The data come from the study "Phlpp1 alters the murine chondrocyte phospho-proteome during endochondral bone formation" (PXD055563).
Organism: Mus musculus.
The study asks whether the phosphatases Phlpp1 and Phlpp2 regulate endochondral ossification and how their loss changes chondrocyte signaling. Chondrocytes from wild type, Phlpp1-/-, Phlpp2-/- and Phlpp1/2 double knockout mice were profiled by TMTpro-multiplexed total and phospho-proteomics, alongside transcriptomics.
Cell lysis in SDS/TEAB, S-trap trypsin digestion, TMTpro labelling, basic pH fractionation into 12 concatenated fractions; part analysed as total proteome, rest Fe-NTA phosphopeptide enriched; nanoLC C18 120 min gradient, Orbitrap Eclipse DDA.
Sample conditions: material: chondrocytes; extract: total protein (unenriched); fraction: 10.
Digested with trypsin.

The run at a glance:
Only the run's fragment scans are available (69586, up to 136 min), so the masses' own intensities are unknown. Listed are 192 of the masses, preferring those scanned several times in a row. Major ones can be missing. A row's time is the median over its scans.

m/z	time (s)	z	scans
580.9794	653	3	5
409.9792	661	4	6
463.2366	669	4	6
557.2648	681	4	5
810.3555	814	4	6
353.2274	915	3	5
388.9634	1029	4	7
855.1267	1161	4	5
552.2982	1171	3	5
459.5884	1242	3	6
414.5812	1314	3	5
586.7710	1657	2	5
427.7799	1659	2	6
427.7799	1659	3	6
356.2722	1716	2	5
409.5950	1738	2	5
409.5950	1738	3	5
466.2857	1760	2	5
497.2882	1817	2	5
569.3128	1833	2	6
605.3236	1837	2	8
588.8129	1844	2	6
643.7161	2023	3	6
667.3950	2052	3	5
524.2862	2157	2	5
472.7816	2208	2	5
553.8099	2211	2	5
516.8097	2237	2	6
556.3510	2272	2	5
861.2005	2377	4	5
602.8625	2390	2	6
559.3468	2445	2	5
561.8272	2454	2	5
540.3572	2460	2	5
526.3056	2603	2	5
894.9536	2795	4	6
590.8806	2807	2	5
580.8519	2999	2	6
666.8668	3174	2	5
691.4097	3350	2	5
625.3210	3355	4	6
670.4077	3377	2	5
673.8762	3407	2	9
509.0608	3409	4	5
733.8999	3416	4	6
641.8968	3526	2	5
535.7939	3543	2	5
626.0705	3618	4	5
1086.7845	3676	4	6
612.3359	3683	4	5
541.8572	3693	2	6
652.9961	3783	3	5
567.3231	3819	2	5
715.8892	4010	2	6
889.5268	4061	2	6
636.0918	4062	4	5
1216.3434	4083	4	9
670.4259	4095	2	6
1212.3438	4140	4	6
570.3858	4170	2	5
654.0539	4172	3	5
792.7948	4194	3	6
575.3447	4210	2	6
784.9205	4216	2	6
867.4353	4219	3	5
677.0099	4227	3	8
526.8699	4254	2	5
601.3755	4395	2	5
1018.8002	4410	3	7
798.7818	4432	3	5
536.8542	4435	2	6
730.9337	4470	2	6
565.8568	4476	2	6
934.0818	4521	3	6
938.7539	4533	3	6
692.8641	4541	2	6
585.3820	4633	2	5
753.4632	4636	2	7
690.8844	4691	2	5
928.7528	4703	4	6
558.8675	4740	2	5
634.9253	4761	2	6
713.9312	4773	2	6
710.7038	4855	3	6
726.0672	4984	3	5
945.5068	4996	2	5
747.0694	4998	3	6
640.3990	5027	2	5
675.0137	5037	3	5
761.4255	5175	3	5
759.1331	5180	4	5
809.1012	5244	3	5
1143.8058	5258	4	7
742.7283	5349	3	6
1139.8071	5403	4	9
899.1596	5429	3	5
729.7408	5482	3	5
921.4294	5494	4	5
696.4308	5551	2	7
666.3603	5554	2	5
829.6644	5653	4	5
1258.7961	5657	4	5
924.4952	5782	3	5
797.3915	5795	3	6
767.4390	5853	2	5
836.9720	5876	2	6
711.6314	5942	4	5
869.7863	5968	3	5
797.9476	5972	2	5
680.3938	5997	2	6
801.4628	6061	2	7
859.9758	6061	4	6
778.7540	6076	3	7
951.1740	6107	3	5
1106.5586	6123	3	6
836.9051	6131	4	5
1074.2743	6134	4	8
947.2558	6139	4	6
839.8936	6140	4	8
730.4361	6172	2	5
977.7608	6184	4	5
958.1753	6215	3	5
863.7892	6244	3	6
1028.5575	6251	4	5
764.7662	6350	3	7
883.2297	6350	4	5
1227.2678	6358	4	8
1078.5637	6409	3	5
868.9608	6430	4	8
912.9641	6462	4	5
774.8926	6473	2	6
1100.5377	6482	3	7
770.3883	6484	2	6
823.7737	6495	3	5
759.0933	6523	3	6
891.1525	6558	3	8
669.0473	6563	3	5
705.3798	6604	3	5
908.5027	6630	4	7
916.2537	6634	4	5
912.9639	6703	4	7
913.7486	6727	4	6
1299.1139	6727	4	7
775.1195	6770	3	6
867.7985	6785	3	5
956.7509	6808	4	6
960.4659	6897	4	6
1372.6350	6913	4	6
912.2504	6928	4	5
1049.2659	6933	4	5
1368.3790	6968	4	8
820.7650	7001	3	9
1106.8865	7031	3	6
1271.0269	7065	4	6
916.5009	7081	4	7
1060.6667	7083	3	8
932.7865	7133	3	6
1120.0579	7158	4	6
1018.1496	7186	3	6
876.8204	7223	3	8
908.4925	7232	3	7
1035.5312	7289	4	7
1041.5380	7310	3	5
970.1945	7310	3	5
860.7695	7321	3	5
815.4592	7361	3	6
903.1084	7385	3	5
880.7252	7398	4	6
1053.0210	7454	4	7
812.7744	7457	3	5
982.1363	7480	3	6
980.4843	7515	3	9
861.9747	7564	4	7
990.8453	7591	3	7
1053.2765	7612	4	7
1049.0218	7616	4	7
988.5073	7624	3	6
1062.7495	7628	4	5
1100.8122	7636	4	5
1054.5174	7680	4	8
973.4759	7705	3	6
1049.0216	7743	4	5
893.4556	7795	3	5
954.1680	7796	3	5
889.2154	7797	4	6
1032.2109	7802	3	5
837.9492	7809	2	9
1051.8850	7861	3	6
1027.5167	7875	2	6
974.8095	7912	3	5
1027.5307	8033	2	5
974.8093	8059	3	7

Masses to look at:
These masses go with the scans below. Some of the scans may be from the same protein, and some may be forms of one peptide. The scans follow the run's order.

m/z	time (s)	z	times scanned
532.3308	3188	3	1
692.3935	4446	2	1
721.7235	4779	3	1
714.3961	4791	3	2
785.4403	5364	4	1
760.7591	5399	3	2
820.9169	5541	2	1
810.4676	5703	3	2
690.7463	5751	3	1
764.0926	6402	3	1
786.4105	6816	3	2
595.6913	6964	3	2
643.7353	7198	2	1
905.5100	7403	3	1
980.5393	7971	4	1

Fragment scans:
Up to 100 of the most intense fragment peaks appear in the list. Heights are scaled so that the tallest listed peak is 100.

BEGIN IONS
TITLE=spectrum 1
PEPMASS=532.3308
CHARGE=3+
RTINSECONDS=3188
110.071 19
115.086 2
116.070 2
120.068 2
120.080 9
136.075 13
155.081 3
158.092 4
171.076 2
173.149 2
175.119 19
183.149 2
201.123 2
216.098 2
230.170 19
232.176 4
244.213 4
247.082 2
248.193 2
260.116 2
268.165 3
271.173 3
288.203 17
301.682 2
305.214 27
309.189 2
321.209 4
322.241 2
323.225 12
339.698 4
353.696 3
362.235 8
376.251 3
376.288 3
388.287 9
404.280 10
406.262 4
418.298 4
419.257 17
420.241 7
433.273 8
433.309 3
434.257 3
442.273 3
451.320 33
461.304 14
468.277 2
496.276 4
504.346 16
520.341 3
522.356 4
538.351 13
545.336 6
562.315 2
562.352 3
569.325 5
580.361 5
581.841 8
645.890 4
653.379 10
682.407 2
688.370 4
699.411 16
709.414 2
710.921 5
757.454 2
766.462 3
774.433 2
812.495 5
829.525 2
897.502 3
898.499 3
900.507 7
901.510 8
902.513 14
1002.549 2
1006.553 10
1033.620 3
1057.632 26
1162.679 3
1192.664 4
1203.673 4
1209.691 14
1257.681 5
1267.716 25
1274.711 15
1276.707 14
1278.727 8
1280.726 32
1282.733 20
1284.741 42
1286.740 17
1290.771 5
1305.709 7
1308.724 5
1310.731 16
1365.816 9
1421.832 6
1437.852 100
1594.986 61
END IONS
Identified fragments:
mz,ion
451.320,y1
538.351,y2
653.379,y3
766.462,y4
1033.620,y7
406.262,b1
829.525,b5
1057.632,b7
433.309,y1-H2O
520.341,y2-H2O
545.336,b2-NH3
321.209,b3-H2O++
699.411,b4-NH3
812.495,b5-NH3
305.214,whole tag
Proposed sequence: [TMTpro]-TRPGLIDSK[TMTpro], probability 0.90

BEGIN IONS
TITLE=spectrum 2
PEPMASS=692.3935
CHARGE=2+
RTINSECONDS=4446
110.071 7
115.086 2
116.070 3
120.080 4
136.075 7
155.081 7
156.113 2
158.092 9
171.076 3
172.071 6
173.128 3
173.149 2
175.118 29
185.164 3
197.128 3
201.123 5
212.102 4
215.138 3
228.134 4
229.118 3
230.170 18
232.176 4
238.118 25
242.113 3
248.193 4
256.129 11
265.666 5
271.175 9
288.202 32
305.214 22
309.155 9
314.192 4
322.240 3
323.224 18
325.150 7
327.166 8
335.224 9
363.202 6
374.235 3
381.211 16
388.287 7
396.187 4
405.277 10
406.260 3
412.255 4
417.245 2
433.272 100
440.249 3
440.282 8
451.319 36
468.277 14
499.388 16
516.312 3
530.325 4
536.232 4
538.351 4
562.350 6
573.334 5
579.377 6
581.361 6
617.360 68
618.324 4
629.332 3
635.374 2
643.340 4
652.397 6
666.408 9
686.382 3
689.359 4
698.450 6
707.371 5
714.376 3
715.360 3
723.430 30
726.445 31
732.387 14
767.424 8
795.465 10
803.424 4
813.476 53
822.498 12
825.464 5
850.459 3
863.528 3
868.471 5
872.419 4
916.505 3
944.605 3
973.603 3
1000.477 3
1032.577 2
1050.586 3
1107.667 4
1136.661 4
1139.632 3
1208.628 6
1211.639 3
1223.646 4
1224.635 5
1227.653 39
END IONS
Identified fragments:
mz,ion
175.118,y1
288.202,y2
417.245,y3
516.312,y4
617.360,y5
732.387,y6
803.424,y7
916.505,y8
468.277,b1
581.361,b2
652.397,b3
767.424,b4
868.471,b5
158.092,y1-NH3
271.175,y2-NH3
714.376,y6-H2O
715.360,y6-NH3
850.459,b5-H2O
440.282,a1
136.075,immonium Y
305.214,whole tag
Proposed sequence: [TMTpro]-YIAN[Deamidated]TVELR, probability 0.99

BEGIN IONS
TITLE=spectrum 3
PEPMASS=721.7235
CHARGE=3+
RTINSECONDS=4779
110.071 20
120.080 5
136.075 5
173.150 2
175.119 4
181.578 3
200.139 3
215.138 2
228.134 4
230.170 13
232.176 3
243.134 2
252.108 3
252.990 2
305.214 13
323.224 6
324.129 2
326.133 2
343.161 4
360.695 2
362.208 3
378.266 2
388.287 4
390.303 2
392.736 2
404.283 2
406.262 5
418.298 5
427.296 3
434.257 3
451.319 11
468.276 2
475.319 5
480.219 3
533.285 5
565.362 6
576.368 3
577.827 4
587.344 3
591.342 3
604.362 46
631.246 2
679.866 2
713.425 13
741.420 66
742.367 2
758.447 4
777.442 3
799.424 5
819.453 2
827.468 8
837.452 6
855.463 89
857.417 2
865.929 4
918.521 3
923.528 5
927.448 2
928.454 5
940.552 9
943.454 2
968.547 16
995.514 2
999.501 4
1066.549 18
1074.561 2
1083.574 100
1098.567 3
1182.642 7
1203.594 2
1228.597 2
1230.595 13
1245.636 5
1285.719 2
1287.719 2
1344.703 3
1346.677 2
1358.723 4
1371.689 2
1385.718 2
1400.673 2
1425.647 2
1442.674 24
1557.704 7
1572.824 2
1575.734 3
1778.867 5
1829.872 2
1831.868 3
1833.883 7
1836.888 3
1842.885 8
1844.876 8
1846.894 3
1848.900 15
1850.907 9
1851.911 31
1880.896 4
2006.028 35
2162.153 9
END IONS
Identified fragments:
mz,ion
451.319,y1
565.362,y2
799.424,y4
999.501,y6
1098.567,y7
1245.636,y8
1344.703,y9
1572.824,y11
406.262,b1
591.342,b3
819.453,b5
918.521,b6
378.266,a1
120.080,immonium F
305.214,whole tag
Proposed sequence: [TMTpro]-TGQEVVFVAEPDNK[TMTpro], carrying a sodium ion in place of a proton (+21.982 Da) at an undetermined site, probability 0.40 or another sequence or form, probability 0.60

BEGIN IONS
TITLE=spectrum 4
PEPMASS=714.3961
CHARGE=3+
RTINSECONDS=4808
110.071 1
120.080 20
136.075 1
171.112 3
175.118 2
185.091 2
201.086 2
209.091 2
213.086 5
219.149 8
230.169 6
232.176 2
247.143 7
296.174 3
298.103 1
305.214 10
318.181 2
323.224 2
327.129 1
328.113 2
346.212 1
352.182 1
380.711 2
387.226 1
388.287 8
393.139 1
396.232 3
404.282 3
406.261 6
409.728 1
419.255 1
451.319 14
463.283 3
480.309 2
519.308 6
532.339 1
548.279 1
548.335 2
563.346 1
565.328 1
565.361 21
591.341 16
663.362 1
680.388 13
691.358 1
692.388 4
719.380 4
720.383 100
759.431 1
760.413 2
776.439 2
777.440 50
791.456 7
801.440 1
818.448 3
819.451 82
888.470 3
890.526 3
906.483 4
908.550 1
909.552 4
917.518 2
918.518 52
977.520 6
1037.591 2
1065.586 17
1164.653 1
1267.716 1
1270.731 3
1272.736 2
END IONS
Identified fragments:
mz,ion
451.319,y1
565.361,y2
680.388,y3
777.440,y4
906.483,y5
977.520,y6
406.261,b1
463.283,b2
591.341,b3
720.383,b4
819.451,b5
918.518,b6
1065.586,b7
1164.653,b8
548.335,y2-NH3
663.362,y3-NH3
759.431,y4-H2O
760.413,y4-NH3
380.711,y4-NH3++
888.470,y5-H2O
801.440,b5-H2O
563.346,a3
692.388,a4
791.456,a5
890.526,a6
1037.591,a7
171.112,internal VA
185.091,internal PD-CO
201.086,internal AE
213.086,internal PD
219.149,internal VF-CO
247.143,internal VF
318.181,internal FVA
327.129,internal PDN
346.212,internal VVF
120.080,immonium F
305.214,whole tag
Proposed sequence: [TMTpro]-TGQEVVFVAEPDNK[TMTpro], probability 0.99

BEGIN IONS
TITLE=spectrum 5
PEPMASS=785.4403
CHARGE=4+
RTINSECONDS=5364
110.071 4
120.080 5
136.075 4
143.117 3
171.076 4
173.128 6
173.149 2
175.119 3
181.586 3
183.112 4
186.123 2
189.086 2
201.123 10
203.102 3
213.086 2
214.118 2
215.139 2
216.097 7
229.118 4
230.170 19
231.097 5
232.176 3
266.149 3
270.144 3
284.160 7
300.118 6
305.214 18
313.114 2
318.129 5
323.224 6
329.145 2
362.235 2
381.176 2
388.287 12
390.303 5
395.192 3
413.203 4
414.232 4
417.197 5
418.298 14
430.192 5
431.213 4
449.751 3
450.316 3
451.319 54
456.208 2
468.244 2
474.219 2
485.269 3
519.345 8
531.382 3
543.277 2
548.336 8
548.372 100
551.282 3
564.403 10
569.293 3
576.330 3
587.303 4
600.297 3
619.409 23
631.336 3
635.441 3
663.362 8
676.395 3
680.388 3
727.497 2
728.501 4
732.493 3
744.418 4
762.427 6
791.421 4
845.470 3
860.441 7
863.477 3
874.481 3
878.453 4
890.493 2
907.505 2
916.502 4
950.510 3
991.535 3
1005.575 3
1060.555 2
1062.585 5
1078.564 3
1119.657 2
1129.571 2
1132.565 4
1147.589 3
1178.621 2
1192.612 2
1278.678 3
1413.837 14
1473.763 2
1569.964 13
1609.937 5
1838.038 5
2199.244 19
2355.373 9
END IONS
Identified fragments:
mz,ion
451.319,y1
548.372,y2
619.409,y3
732.493,y4
1609.937,y9
201.123,b2
431.213,b4
587.303,b6
1129.571,b11
183.112,b2-H2O
284.160,b3-H2O
413.203,b4-H2O
569.293,b6-H2O
173.128,a2
300.118,internal STE-H2O
318.129,internal STE
329.145,internal NVD
417.197,internal STEV
430.192,internal TNVD
663.362,internal DK[TMTpro]D
676.395,internal K[TMTpro]DQ
762.427,internal VDK[TMTpro]D
791.421,internal DK[TMTpro]DQ
305.214,whole tag
Proposed sequence: ISTEVGITNVDLSTVDK[TMTpro]DQSIAPK[TMTpro], probability 0.90

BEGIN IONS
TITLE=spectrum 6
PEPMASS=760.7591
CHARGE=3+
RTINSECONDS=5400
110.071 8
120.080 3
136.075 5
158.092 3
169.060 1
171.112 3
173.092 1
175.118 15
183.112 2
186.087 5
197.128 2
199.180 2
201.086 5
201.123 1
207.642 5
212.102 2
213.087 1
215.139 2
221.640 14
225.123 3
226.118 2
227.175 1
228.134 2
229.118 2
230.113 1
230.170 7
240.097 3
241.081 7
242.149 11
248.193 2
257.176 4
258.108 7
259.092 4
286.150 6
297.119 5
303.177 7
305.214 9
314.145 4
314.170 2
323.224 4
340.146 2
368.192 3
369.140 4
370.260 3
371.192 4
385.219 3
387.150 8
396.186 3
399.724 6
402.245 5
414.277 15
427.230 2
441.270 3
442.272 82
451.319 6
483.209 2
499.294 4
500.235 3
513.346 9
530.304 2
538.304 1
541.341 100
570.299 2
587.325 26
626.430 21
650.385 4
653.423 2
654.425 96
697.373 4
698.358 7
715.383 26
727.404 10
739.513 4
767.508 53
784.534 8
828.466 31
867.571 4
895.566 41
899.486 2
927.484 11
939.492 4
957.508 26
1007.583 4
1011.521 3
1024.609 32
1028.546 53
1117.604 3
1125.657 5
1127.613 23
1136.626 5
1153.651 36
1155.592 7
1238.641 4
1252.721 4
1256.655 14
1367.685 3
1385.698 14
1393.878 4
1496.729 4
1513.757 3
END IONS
Identified fragments:
mz,ion
175.118,y1
303.177,y2
402.245,y3
530.304,y4
587.325,y5
715.383,y6
828.466,y7
957.508,y8
1028.546,y9
1127.613,y10
1256.655,y11
1385.698,y12
1513.757,y13
442.272,b1
221.640,b1++
541.341,b2
654.425,b3
767.508,b4
895.566,b5
1024.609,b6
1153.651,b7
1252.721,b8
158.092,y1-NH3
286.150,y2-NH3
385.219,y3-NH3
570.299,y5-NH3
698.358,y6-NH3
939.492,y8-H2O
1011.521,y9-NH3
1238.641,y11-H2O
1367.685,y12-H2O
1496.729,y13-NH3
1007.583,b6-NH3
1136.626,b7-NH3
414.277,a1
513.346,a2
626.430,a3
739.513,a4
867.571,a5
1125.657,a7
171.112,internal VA
173.092,internal AE-CO
186.087,internal QG
199.180,internal LL-CO
201.086,internal AE
201.123,internal EV-CO
227.175,internal LL
228.134,internal QV
229.118,internal EV
230.113,internal QE-CO
240.097,internal QE-H2O
241.081,internal EE-H2O
242.149,internal LQ
258.108,internal QE
259.092,internal EE
314.145,internal QGQ
314.170,internal AEL
369.140,internal QEE-H2O
371.192,internal LQE
387.150,internal QEE
427.230,internal LQGQ
500.235,internal LQEE
110.071,immonium H
305.214,whole tag
Proposed sequence: [TMTpro]-HVLLQEEVAELQGQVQR, probability 0.99

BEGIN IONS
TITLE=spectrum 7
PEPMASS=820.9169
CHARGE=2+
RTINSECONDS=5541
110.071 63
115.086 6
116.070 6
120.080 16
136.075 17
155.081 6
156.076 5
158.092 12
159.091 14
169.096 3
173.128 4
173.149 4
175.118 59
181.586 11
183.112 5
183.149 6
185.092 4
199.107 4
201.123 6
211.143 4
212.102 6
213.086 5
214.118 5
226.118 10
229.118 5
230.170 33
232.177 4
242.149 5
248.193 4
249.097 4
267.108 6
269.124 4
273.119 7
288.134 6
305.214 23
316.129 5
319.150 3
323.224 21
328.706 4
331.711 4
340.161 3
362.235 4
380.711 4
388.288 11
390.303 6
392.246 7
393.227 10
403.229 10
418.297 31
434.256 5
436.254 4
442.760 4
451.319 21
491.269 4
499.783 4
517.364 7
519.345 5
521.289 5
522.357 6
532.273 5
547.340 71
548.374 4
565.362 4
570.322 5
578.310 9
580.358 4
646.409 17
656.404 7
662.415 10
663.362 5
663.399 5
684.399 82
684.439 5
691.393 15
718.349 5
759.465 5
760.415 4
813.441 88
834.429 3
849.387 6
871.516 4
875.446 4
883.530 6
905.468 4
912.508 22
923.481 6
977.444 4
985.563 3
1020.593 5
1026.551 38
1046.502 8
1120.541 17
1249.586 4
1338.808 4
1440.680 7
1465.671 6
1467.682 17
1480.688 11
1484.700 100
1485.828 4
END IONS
Identified fragments:
mz,ion
175.118,y1
403.229,y3
532.273,y4
718.349,y5
1120.541,y9
1249.586,y10
392.246,b1
521.289,b2
578.310,b3
691.393,b4
923.481,b6
158.092,y1-NH3
273.119,y2-NH3
1046.502,y8-NH3
905.468,b6-H2O
663.399,a4
159.091,immonium W
305.214,whole tag
Proposed sequence: [TMTpro]-SEGLMTWELDR, probability 0.99

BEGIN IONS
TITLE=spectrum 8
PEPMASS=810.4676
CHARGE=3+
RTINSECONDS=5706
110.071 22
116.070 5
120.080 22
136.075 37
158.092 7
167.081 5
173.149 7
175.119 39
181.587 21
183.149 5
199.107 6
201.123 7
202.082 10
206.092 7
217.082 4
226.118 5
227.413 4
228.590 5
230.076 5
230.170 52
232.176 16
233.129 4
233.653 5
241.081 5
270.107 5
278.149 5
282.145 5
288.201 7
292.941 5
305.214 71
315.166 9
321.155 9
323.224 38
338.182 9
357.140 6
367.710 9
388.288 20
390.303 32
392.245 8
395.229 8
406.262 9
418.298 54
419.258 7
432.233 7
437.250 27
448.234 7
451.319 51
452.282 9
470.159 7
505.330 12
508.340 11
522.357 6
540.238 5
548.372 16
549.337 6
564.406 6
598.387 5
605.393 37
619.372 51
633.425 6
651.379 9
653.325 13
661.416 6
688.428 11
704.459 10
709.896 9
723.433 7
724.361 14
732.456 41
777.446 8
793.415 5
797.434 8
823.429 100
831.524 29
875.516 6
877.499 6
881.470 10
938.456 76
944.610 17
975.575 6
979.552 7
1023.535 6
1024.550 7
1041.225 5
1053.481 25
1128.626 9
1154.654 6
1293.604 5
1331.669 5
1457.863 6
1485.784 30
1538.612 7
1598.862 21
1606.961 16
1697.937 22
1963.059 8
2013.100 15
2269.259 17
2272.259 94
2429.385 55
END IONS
Identified fragments:
mz,ion
175.119,y1
338.182,y2
437.250,y3
653.325,y5
724.361,y6
823.429,y7
938.456,y8
1053.481,y9
1485.784,y10
1598.862,y11
1697.937,y12
418.298,b1
505.330,b2
619.372,b3
732.456,b4
831.524,b5
944.610,b6
1606.961,b9
158.092,y1-NH3
321.155,y2-NH3
390.303,a1
704.459,a4
2429.385,parent
202.082,internal SN
217.082,internal SE
315.166,internal SNI
661.416,internal IK[TMTpro]D
136.075,immonium Y
305.214,whole tag
Proposed sequence: [TMTpro]-ISNIVIK[TMTpro]DDVASEVYR, probability 0.99

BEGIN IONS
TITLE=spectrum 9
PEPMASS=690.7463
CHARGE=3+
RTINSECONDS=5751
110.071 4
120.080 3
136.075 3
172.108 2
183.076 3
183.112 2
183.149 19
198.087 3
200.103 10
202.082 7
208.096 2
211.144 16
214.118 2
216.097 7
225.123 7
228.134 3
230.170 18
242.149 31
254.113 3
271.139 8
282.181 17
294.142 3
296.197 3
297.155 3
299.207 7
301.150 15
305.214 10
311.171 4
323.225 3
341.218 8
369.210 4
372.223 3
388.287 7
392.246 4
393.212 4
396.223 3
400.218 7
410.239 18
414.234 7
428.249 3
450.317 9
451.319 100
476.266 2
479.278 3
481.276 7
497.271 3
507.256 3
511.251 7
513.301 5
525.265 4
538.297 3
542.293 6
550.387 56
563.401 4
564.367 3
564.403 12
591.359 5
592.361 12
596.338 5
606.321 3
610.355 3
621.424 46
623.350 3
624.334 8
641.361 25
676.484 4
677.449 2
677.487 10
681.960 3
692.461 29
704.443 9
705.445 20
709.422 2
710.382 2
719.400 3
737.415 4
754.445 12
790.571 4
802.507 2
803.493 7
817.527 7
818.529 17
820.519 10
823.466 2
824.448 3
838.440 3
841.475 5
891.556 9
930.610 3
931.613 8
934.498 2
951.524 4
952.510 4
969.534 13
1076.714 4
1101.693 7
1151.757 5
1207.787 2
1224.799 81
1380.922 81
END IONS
Identified fragments:
mz,ion
451.319,y1
550.387,y2
621.424,y3
692.461,y4
820.519,y5
891.556,y6
1101.693,y8
242.149,b2
341.218,b3
428.249,b4
542.293,b5
641.361,b6
754.445,b7
841.475,b8
969.534,b9
803.493,y5-NH3
225.123,b2-NH3
410.239,b4-H2O
525.265,b5-NH3
623.350,b6-H2O
624.334,b6-NH3
737.415,b7-NH3
823.466,b8-H2O
824.448,b8-NH3
951.524,b9-H2O
952.510,b9-NH3
172.108,internal AQ-CO
183.149,internal PL-CO
198.087,internal SQ-H2O
200.103,internal AQ
202.082,internal SN
211.144,internal PL
214.118,internal NV
216.097,internal SQ
228.134,internal QV
271.139,internal AQA
282.181,internal PLA
301.150,internal VSN
400.218,internal VSNV
414.234,internal SNVL
481.276,internal PLAQA
305.214,whole tag
Proposed sequence: LQVSNVLSQPLAQAAVK[TMTpro], probability 0.99

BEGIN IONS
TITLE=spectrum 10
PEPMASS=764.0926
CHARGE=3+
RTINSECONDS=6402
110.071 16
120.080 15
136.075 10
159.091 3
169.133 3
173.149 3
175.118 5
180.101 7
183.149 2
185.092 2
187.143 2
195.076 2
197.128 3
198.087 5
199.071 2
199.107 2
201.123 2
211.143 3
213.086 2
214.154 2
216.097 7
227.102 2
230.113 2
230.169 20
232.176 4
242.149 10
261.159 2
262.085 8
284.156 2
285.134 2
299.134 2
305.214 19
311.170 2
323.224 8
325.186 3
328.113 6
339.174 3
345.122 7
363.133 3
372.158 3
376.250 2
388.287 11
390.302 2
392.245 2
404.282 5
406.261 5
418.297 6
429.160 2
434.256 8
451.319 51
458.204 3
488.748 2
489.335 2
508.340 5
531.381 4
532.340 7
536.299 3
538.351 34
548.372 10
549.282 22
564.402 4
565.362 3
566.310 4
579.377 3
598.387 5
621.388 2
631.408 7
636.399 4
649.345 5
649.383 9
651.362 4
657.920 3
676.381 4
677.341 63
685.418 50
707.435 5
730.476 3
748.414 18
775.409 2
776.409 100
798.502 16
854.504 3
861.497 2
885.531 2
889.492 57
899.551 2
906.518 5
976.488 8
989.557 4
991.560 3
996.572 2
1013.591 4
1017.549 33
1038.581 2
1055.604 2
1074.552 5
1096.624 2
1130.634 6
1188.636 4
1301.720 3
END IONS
Identified fragments:
mz,ion
451.319,y1
538.351,y2
685.418,y3
798.502,y4
899.551,y5
1013.591,y6
434.256,b1
549.282,b2
677.341,b3
776.409,b4
889.492,b5
1017.549,b6
1130.634,b7
996.572,y6-NH3
1096.624,y7-CH4SO
406.261,a1
649.345,a3
748.414,a4
861.497,a5
989.557,a6
198.087,internal NT-H2O
214.154,internal IQ-CO
216.097,internal NT
242.149,internal IQ
261.159,internal IF
262.085,internal M[Oxidation]N
345.122,internal M[Oxidation]NT-H2O
363.133,internal M[Oxidation]NT
120.080,immonium F
305.214,whole tag
Proposed sequence: [TMTpro]-EDQVIQLM[Oxidation]NTIFSK[TMTpro], probability 0.99

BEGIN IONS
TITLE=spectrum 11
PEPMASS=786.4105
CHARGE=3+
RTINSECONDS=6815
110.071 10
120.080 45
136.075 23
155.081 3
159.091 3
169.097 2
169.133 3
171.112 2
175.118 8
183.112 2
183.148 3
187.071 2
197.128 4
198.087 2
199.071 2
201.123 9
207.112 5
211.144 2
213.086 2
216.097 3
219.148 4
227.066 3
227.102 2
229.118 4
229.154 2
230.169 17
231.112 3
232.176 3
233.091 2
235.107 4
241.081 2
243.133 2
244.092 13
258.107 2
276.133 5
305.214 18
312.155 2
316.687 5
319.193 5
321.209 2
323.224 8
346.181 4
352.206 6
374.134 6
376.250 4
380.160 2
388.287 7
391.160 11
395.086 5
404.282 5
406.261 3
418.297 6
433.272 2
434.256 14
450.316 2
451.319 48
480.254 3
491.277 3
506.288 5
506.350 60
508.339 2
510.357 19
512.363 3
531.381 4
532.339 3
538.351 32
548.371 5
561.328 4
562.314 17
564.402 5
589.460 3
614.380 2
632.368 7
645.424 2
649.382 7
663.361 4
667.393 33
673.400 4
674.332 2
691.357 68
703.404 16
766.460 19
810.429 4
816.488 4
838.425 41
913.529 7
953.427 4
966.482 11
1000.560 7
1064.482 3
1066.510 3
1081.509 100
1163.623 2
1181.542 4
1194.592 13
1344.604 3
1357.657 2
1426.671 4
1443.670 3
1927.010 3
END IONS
Identified fragments:
mz,ion
451.319,y1
538.351,y2
667.393,y3
766.460,y4
913.529,y5
1000.560,y6
1163.623,y7
434.256,b1
562.314,b2
691.357,b3
838.425,b4
966.482,b5
1081.509,b6
1194.592,b7
1357.657,b8
649.382,y3-H2O
674.332,b3-NH3
1064.482,b6-NH3
1426.671,b9-H2O
406.261,a1
663.361,a3
810.429,a4
201.123,internal DI-CO
207.112,internal SF-CO
216.097,internal QD-CO
229.118,internal DI
235.107,internal SF
244.092,internal QD
258.107,internal QE
276.133,internal FQ
391.160,internal FQD
120.080,immonium F
136.075,immonium Y
305.214,whole tag
Proposed sequence: [TMTpro]-EQEFQDIYSFVESK[TMTpro], probability 0.99

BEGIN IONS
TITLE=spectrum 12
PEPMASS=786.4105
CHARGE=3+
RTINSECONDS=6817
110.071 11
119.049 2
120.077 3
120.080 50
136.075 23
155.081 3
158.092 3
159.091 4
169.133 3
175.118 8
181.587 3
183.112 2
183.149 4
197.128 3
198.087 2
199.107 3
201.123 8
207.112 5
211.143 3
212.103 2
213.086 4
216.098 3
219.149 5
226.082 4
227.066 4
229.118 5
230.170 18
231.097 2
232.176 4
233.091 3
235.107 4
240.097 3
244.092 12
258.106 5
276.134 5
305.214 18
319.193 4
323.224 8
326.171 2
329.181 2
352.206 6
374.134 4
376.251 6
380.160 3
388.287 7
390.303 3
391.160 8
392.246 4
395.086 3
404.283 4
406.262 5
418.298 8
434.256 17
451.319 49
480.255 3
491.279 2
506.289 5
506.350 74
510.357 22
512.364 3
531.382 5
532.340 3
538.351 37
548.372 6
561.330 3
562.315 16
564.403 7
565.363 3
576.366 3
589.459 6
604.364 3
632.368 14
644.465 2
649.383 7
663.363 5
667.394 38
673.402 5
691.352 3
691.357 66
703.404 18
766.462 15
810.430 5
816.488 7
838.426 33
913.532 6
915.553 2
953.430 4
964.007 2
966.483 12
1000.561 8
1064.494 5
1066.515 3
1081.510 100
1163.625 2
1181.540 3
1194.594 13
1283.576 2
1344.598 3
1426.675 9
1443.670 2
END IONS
Same precursor as scan 11 and at about the same time. The peaks in common include scan 11's b7, y1, y2, y3, y4, y5, y6 and y7.
Identified fragments:
mz,ion
451.319,y1
538.351,y2
667.394,y3
766.462,y4
913.532,y5
1000.561,y6
1163.625,y7
434.256,b1
562.315,b2
691.357,b3
838.426,b4
966.483,b5
1081.510,b6
1194.594,b7
649.383,y3-H2O
1426.675,b9-H2O
406.262,a1
663.363,a3
810.430,a4
201.123,internal DI-CO
207.112,internal SF-CO
216.098,internal QD-CO
229.118,internal DI
235.107,internal SF
240.097,internal QE-H2O
244.092,internal QD
258.106,internal QE
276.134,internal FQ
391.160,internal FQD
120.080,immonium F
136.075,immonium Y
305.214,whole tag
Proposed sequence: [TMTpro]-EQEFQDIYSFVESK[TMTpro], probability 0.99

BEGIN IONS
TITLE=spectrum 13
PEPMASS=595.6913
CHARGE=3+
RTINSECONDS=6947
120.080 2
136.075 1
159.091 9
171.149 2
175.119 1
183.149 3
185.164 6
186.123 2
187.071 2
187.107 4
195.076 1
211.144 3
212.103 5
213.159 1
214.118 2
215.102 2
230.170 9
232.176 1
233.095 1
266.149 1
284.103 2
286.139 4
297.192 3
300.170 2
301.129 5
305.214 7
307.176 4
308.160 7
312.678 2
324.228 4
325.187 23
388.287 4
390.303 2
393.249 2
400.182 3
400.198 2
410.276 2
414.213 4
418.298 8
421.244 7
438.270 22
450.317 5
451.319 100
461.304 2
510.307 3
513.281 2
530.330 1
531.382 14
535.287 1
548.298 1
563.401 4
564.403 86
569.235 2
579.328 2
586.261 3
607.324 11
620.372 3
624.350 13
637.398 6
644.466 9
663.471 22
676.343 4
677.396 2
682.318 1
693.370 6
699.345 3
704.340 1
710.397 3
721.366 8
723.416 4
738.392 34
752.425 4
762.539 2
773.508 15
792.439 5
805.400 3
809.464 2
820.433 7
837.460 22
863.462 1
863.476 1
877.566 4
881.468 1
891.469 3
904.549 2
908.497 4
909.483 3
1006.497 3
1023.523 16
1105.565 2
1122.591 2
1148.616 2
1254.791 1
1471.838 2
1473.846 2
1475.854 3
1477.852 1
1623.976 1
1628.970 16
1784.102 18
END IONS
Identified fragments:
mz,ion
451.319,y1
564.403,y2
663.471,y3
762.539,y4
877.566,y5
212.103,b2
325.187,b3
438.270,b4
624.350,b5
738.392,b6
837.460,b7
908.497,b8
1023.523,b9
1122.591,b10
195.076,b2-NH3
307.176,b3-H2O
308.160,b3-NH3
421.244,b4-NH3
607.324,b5-NH3
721.366,b6-NH3
820.433,b7-NH3
891.469,b8-NH3
1006.497,b9-NH3
1105.565,b10-NH3
297.192,a3
410.276,a4
710.397,a6
809.464,a7
183.149,internal PI-CO
185.164,internal VI-CO
186.123,internal NV-CO
187.071,internal AD
187.107,internal DV-CO
211.144,internal PI
213.159,internal VI
214.118,internal NV
215.102,internal DV
286.139,internal VAD
300.170,internal LW
301.129,internal WN
324.228,internal PIL
400.182,internal NVAD
400.198,internal WNV
414.213,internal LWN
510.307,internal PILW
513.281,internal LWNV
723.416,internal PILWNV
159.091,immonium W
305.214,whole tag
Proposed sequence: NPILWNVADVVIK[TMTpro], probability 0.99

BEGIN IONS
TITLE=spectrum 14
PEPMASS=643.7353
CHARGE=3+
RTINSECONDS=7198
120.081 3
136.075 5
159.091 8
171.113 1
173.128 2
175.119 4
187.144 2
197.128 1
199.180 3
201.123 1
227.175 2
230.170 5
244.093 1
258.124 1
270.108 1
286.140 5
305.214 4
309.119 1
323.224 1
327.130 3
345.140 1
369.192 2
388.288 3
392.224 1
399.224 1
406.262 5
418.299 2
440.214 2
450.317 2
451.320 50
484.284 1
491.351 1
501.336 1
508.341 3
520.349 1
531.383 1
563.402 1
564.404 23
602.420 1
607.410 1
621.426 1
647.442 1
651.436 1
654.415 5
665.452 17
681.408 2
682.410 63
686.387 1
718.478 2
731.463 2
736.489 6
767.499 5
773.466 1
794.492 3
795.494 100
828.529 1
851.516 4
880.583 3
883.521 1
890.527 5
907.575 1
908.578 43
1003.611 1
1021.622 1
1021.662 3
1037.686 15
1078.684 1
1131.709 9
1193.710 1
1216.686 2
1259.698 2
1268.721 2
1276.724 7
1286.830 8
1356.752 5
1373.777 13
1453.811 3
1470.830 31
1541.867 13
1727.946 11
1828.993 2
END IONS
Identified fragments:
mz,ion
451.320,y1
564.404,y2
665.452,y3
736.489,y4
851.516,y5
1021.622,y7
406.262,b1
682.410,b3
795.494,b4
908.578,b5
1021.662,b6
1078.684,b7
1193.710,b8
647.442,y3-H2O
718.478,y4-H2O
890.527,y6-H2O
1003.611,y7-H2O
501.336,b2-H2O
491.351,a2
654.415,a3
767.499,a4
880.583,a5
171.113,internal IG
199.180,internal LI-CO
227.175,internal LI
244.093,internal GDA
286.140,internal IGD
345.140,internal GDAT
399.224,internal IIGD
136.075,immonium Y
305.214,whole tag
Proposed sequence: [TMTpro]-TLYLIIGDATLK[TMTpro], probability 0.99

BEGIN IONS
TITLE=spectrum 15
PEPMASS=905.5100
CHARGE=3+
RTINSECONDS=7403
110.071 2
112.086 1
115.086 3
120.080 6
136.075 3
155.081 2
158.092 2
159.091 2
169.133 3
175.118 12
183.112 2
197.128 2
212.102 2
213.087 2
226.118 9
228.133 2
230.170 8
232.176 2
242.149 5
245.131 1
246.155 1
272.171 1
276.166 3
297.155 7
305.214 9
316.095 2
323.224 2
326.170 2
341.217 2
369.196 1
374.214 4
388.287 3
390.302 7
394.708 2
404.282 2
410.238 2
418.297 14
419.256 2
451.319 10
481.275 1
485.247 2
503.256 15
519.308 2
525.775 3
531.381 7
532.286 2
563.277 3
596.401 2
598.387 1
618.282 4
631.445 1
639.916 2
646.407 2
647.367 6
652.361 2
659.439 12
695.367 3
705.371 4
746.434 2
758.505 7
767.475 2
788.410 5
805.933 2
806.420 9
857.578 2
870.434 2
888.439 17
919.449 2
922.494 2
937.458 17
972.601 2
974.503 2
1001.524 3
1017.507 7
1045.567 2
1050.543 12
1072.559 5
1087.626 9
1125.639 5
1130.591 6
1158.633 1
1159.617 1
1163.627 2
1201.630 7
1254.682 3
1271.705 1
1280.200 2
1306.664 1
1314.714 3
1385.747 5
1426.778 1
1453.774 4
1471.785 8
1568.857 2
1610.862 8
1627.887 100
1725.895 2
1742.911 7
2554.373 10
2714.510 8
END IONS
Identified fragments:
mz,ion
175.118,y1
246.155,y2
374.214,y3
503.256,y4
618.282,y5
1627.887,y14
1742.911,y15
418.297,b1
531.381,b2
659.439,b3
758.505,b4
857.578,b5
972.601,b6
1087.626,b7
158.092,y1-NH3
485.247,y4-H2O
870.434,y7-NH3
1017.507,y8-NH3
1130.591,y9-NH3
1201.630,y10-NH3
1314.714,y11-NH3
1385.747,y12-NH3
1610.862,y14-NH3
805.933,y14-NH3++
1725.895,y15-NH3
390.302,a1
631.445,a3
2714.510,parent
213.087,internal DP
226.118,internal PQ
228.133,internal QV
242.149,internal LQ
297.155,internal PQA
341.217,internal LQV
410.238,internal PQAL
481.275,internal PQALA
532.286,internal FLRD
112.086,immonium R-NH3
120.080,immonium F
305.214,whole tag
Proposed sequence: [TMTpro]-LLQVVDDPQALAIFLRDEQAR, probability 0.99
Likely also present: [TMTpro]-VDGETMIIMDSFALPVEGTETR (3+, m/z 905.79): y2 276.166, b2 519.308, y5 563.277, b4 705.371, b5 806.420, y8 888.439, b6 937.458, y9 1001.524, b7 1050.543, y10 1072.559, b8 1163.627, y12 1306.664

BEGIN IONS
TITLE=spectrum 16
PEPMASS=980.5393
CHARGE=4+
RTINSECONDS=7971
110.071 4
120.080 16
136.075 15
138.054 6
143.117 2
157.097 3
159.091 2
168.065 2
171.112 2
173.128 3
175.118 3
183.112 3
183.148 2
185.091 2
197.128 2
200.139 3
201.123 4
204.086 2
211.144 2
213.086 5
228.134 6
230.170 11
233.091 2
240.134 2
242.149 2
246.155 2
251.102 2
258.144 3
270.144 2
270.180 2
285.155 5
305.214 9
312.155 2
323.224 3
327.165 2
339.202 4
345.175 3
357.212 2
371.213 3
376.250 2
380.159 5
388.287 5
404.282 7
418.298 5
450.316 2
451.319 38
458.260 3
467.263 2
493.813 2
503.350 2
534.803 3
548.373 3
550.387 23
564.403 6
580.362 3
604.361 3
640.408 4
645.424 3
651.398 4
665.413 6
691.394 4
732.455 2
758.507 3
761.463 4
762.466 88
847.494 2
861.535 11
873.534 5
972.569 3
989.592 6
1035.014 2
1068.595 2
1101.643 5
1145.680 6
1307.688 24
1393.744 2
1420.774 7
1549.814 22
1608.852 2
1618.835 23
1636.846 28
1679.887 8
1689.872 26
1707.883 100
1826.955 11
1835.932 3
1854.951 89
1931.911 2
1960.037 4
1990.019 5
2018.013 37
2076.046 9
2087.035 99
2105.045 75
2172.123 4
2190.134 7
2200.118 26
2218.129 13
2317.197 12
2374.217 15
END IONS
Identified fragments:
mz,ion
451.319,y1
550.387,y2
665.413,y3
762.466,y4
861.535,y5
989.592,y6
1145.680,y8
376.250,b1
691.394,b4
847.494,b5
1307.688,b9
1420.774,b10
1549.814,b11
1636.846,b12
1707.883,b13
1854.951,b14
2018.013,b15
2105.045,b16
2218.129,b17
2317.197,b18
2374.217,b19
972.569,y6-NH3
1618.835,b12-H2O
1689.872,b13-H2O
2087.035,b16-H2O
2200.118,b17-H2O
548.373,a3
1608.852,a12
1679.887,a13
1826.955,a14
1990.019,a15
2190.134,a17
143.117,internal GL-CO
157.097,internal VG
171.112,internal GL
173.128,internal SL-CO
183.112,internal SL-H2O
185.091,internal PD-CO
197.128,internal VP
200.139,internal VQ-CO
201.123,internal SL
213.086,internal PD
228.134,internal VQ
233.091,internal YS-H2O
240.134,internal GLS-H2O
251.102,internal YS
258.144,internal GLS
270.180,internal IVG
285.155,internal GVQ
312.155,internal VPD
345.175,internal GLSS
357.212,internal SIVG
120.080,immonium F
136.075,immonium Y
305.214,whole tag
Proposed sequence: [TMTpro]-ASLDRPFTDLESAFYSIVGLSSLGVQVPDVK[TMTpro], probability 0.99

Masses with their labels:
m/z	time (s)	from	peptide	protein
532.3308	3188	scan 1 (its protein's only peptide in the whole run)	[TMTpro]-TRPGLIDSK[TMTpro]	Lonp2 (rests on one peptide)
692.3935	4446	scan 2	[TMTpro]-YIAN[Deamidated]TVELR	Rpn2
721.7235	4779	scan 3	[TMTpro]-TGQEVVFVAEPDNK[TMTpro] with a sodium ion in place of a proton (+21.982 Da); the site is not settled (only a guess)	Rpn2, if the peptide is right
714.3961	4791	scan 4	[TMTpro]-TGQEVVFVAEPDNK[TMTpro]	Rpn2
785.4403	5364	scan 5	ISTEVGITNVDLSTVDK[TMTpro]DQSIAPK[TMTpro]	Rpn2
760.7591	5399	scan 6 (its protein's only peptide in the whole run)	[TMTpro]-HVLLQEEVAELQGQVQR	Golm2 (rests on one peptide)
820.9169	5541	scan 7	[TMTpro]-SEGLMTWELDR	Pigs
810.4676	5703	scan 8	[TMTpro]-ISNIVIK[TMTpro]DDVASEVYR	Pigs
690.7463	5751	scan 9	LQVSNVLSQPLAQAAVK[TMTpro]	Rpn2
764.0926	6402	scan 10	[TMTpro]-EDQVIQLM[Oxidation]NTIFSK[TMTpro]	Rpn2
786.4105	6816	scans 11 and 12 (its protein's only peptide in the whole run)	[TMTpro]-EQEFQDIYSFVESK[TMTpro]	Orc1 (rests on one peptide)
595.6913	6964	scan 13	NPILWNVADVVIK[TMTpro]	Rpn2
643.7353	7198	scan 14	[TMTpro]-TLYLIIGDATLK[TMTpro]	Rpn2
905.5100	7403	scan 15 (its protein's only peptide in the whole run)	[TMTpro]-LLQVVDDPQALAIFLRDEQAR	Grwd1 (rests on one peptide)
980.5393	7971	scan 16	[TMTpro]-ASLDRPFTDLESAFYSIVGLSSLGVQVPDVK[TMTpro]	Rpn2

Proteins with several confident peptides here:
- Scans 2, 4, 5, 9, 10, 13, 14 and 16: 8 peptides of Dolichyl-diphosphooligosaccharide--protein glycosyltransferase subunit 2 (Rpn2, Q9DBG6). These scans cover residues 39-69, 230-243, 290-306, 358-366, 369-392, 443-456 and 480-504 of its 631 residues. Scan 3 may belong here too.
- Scans 7 and 8: 2 peptides of GPI-anchor transamidase component PIGS (Pigs, Q6PD26). These scans cover residues 415-425 and 452-467 of its 555 residues.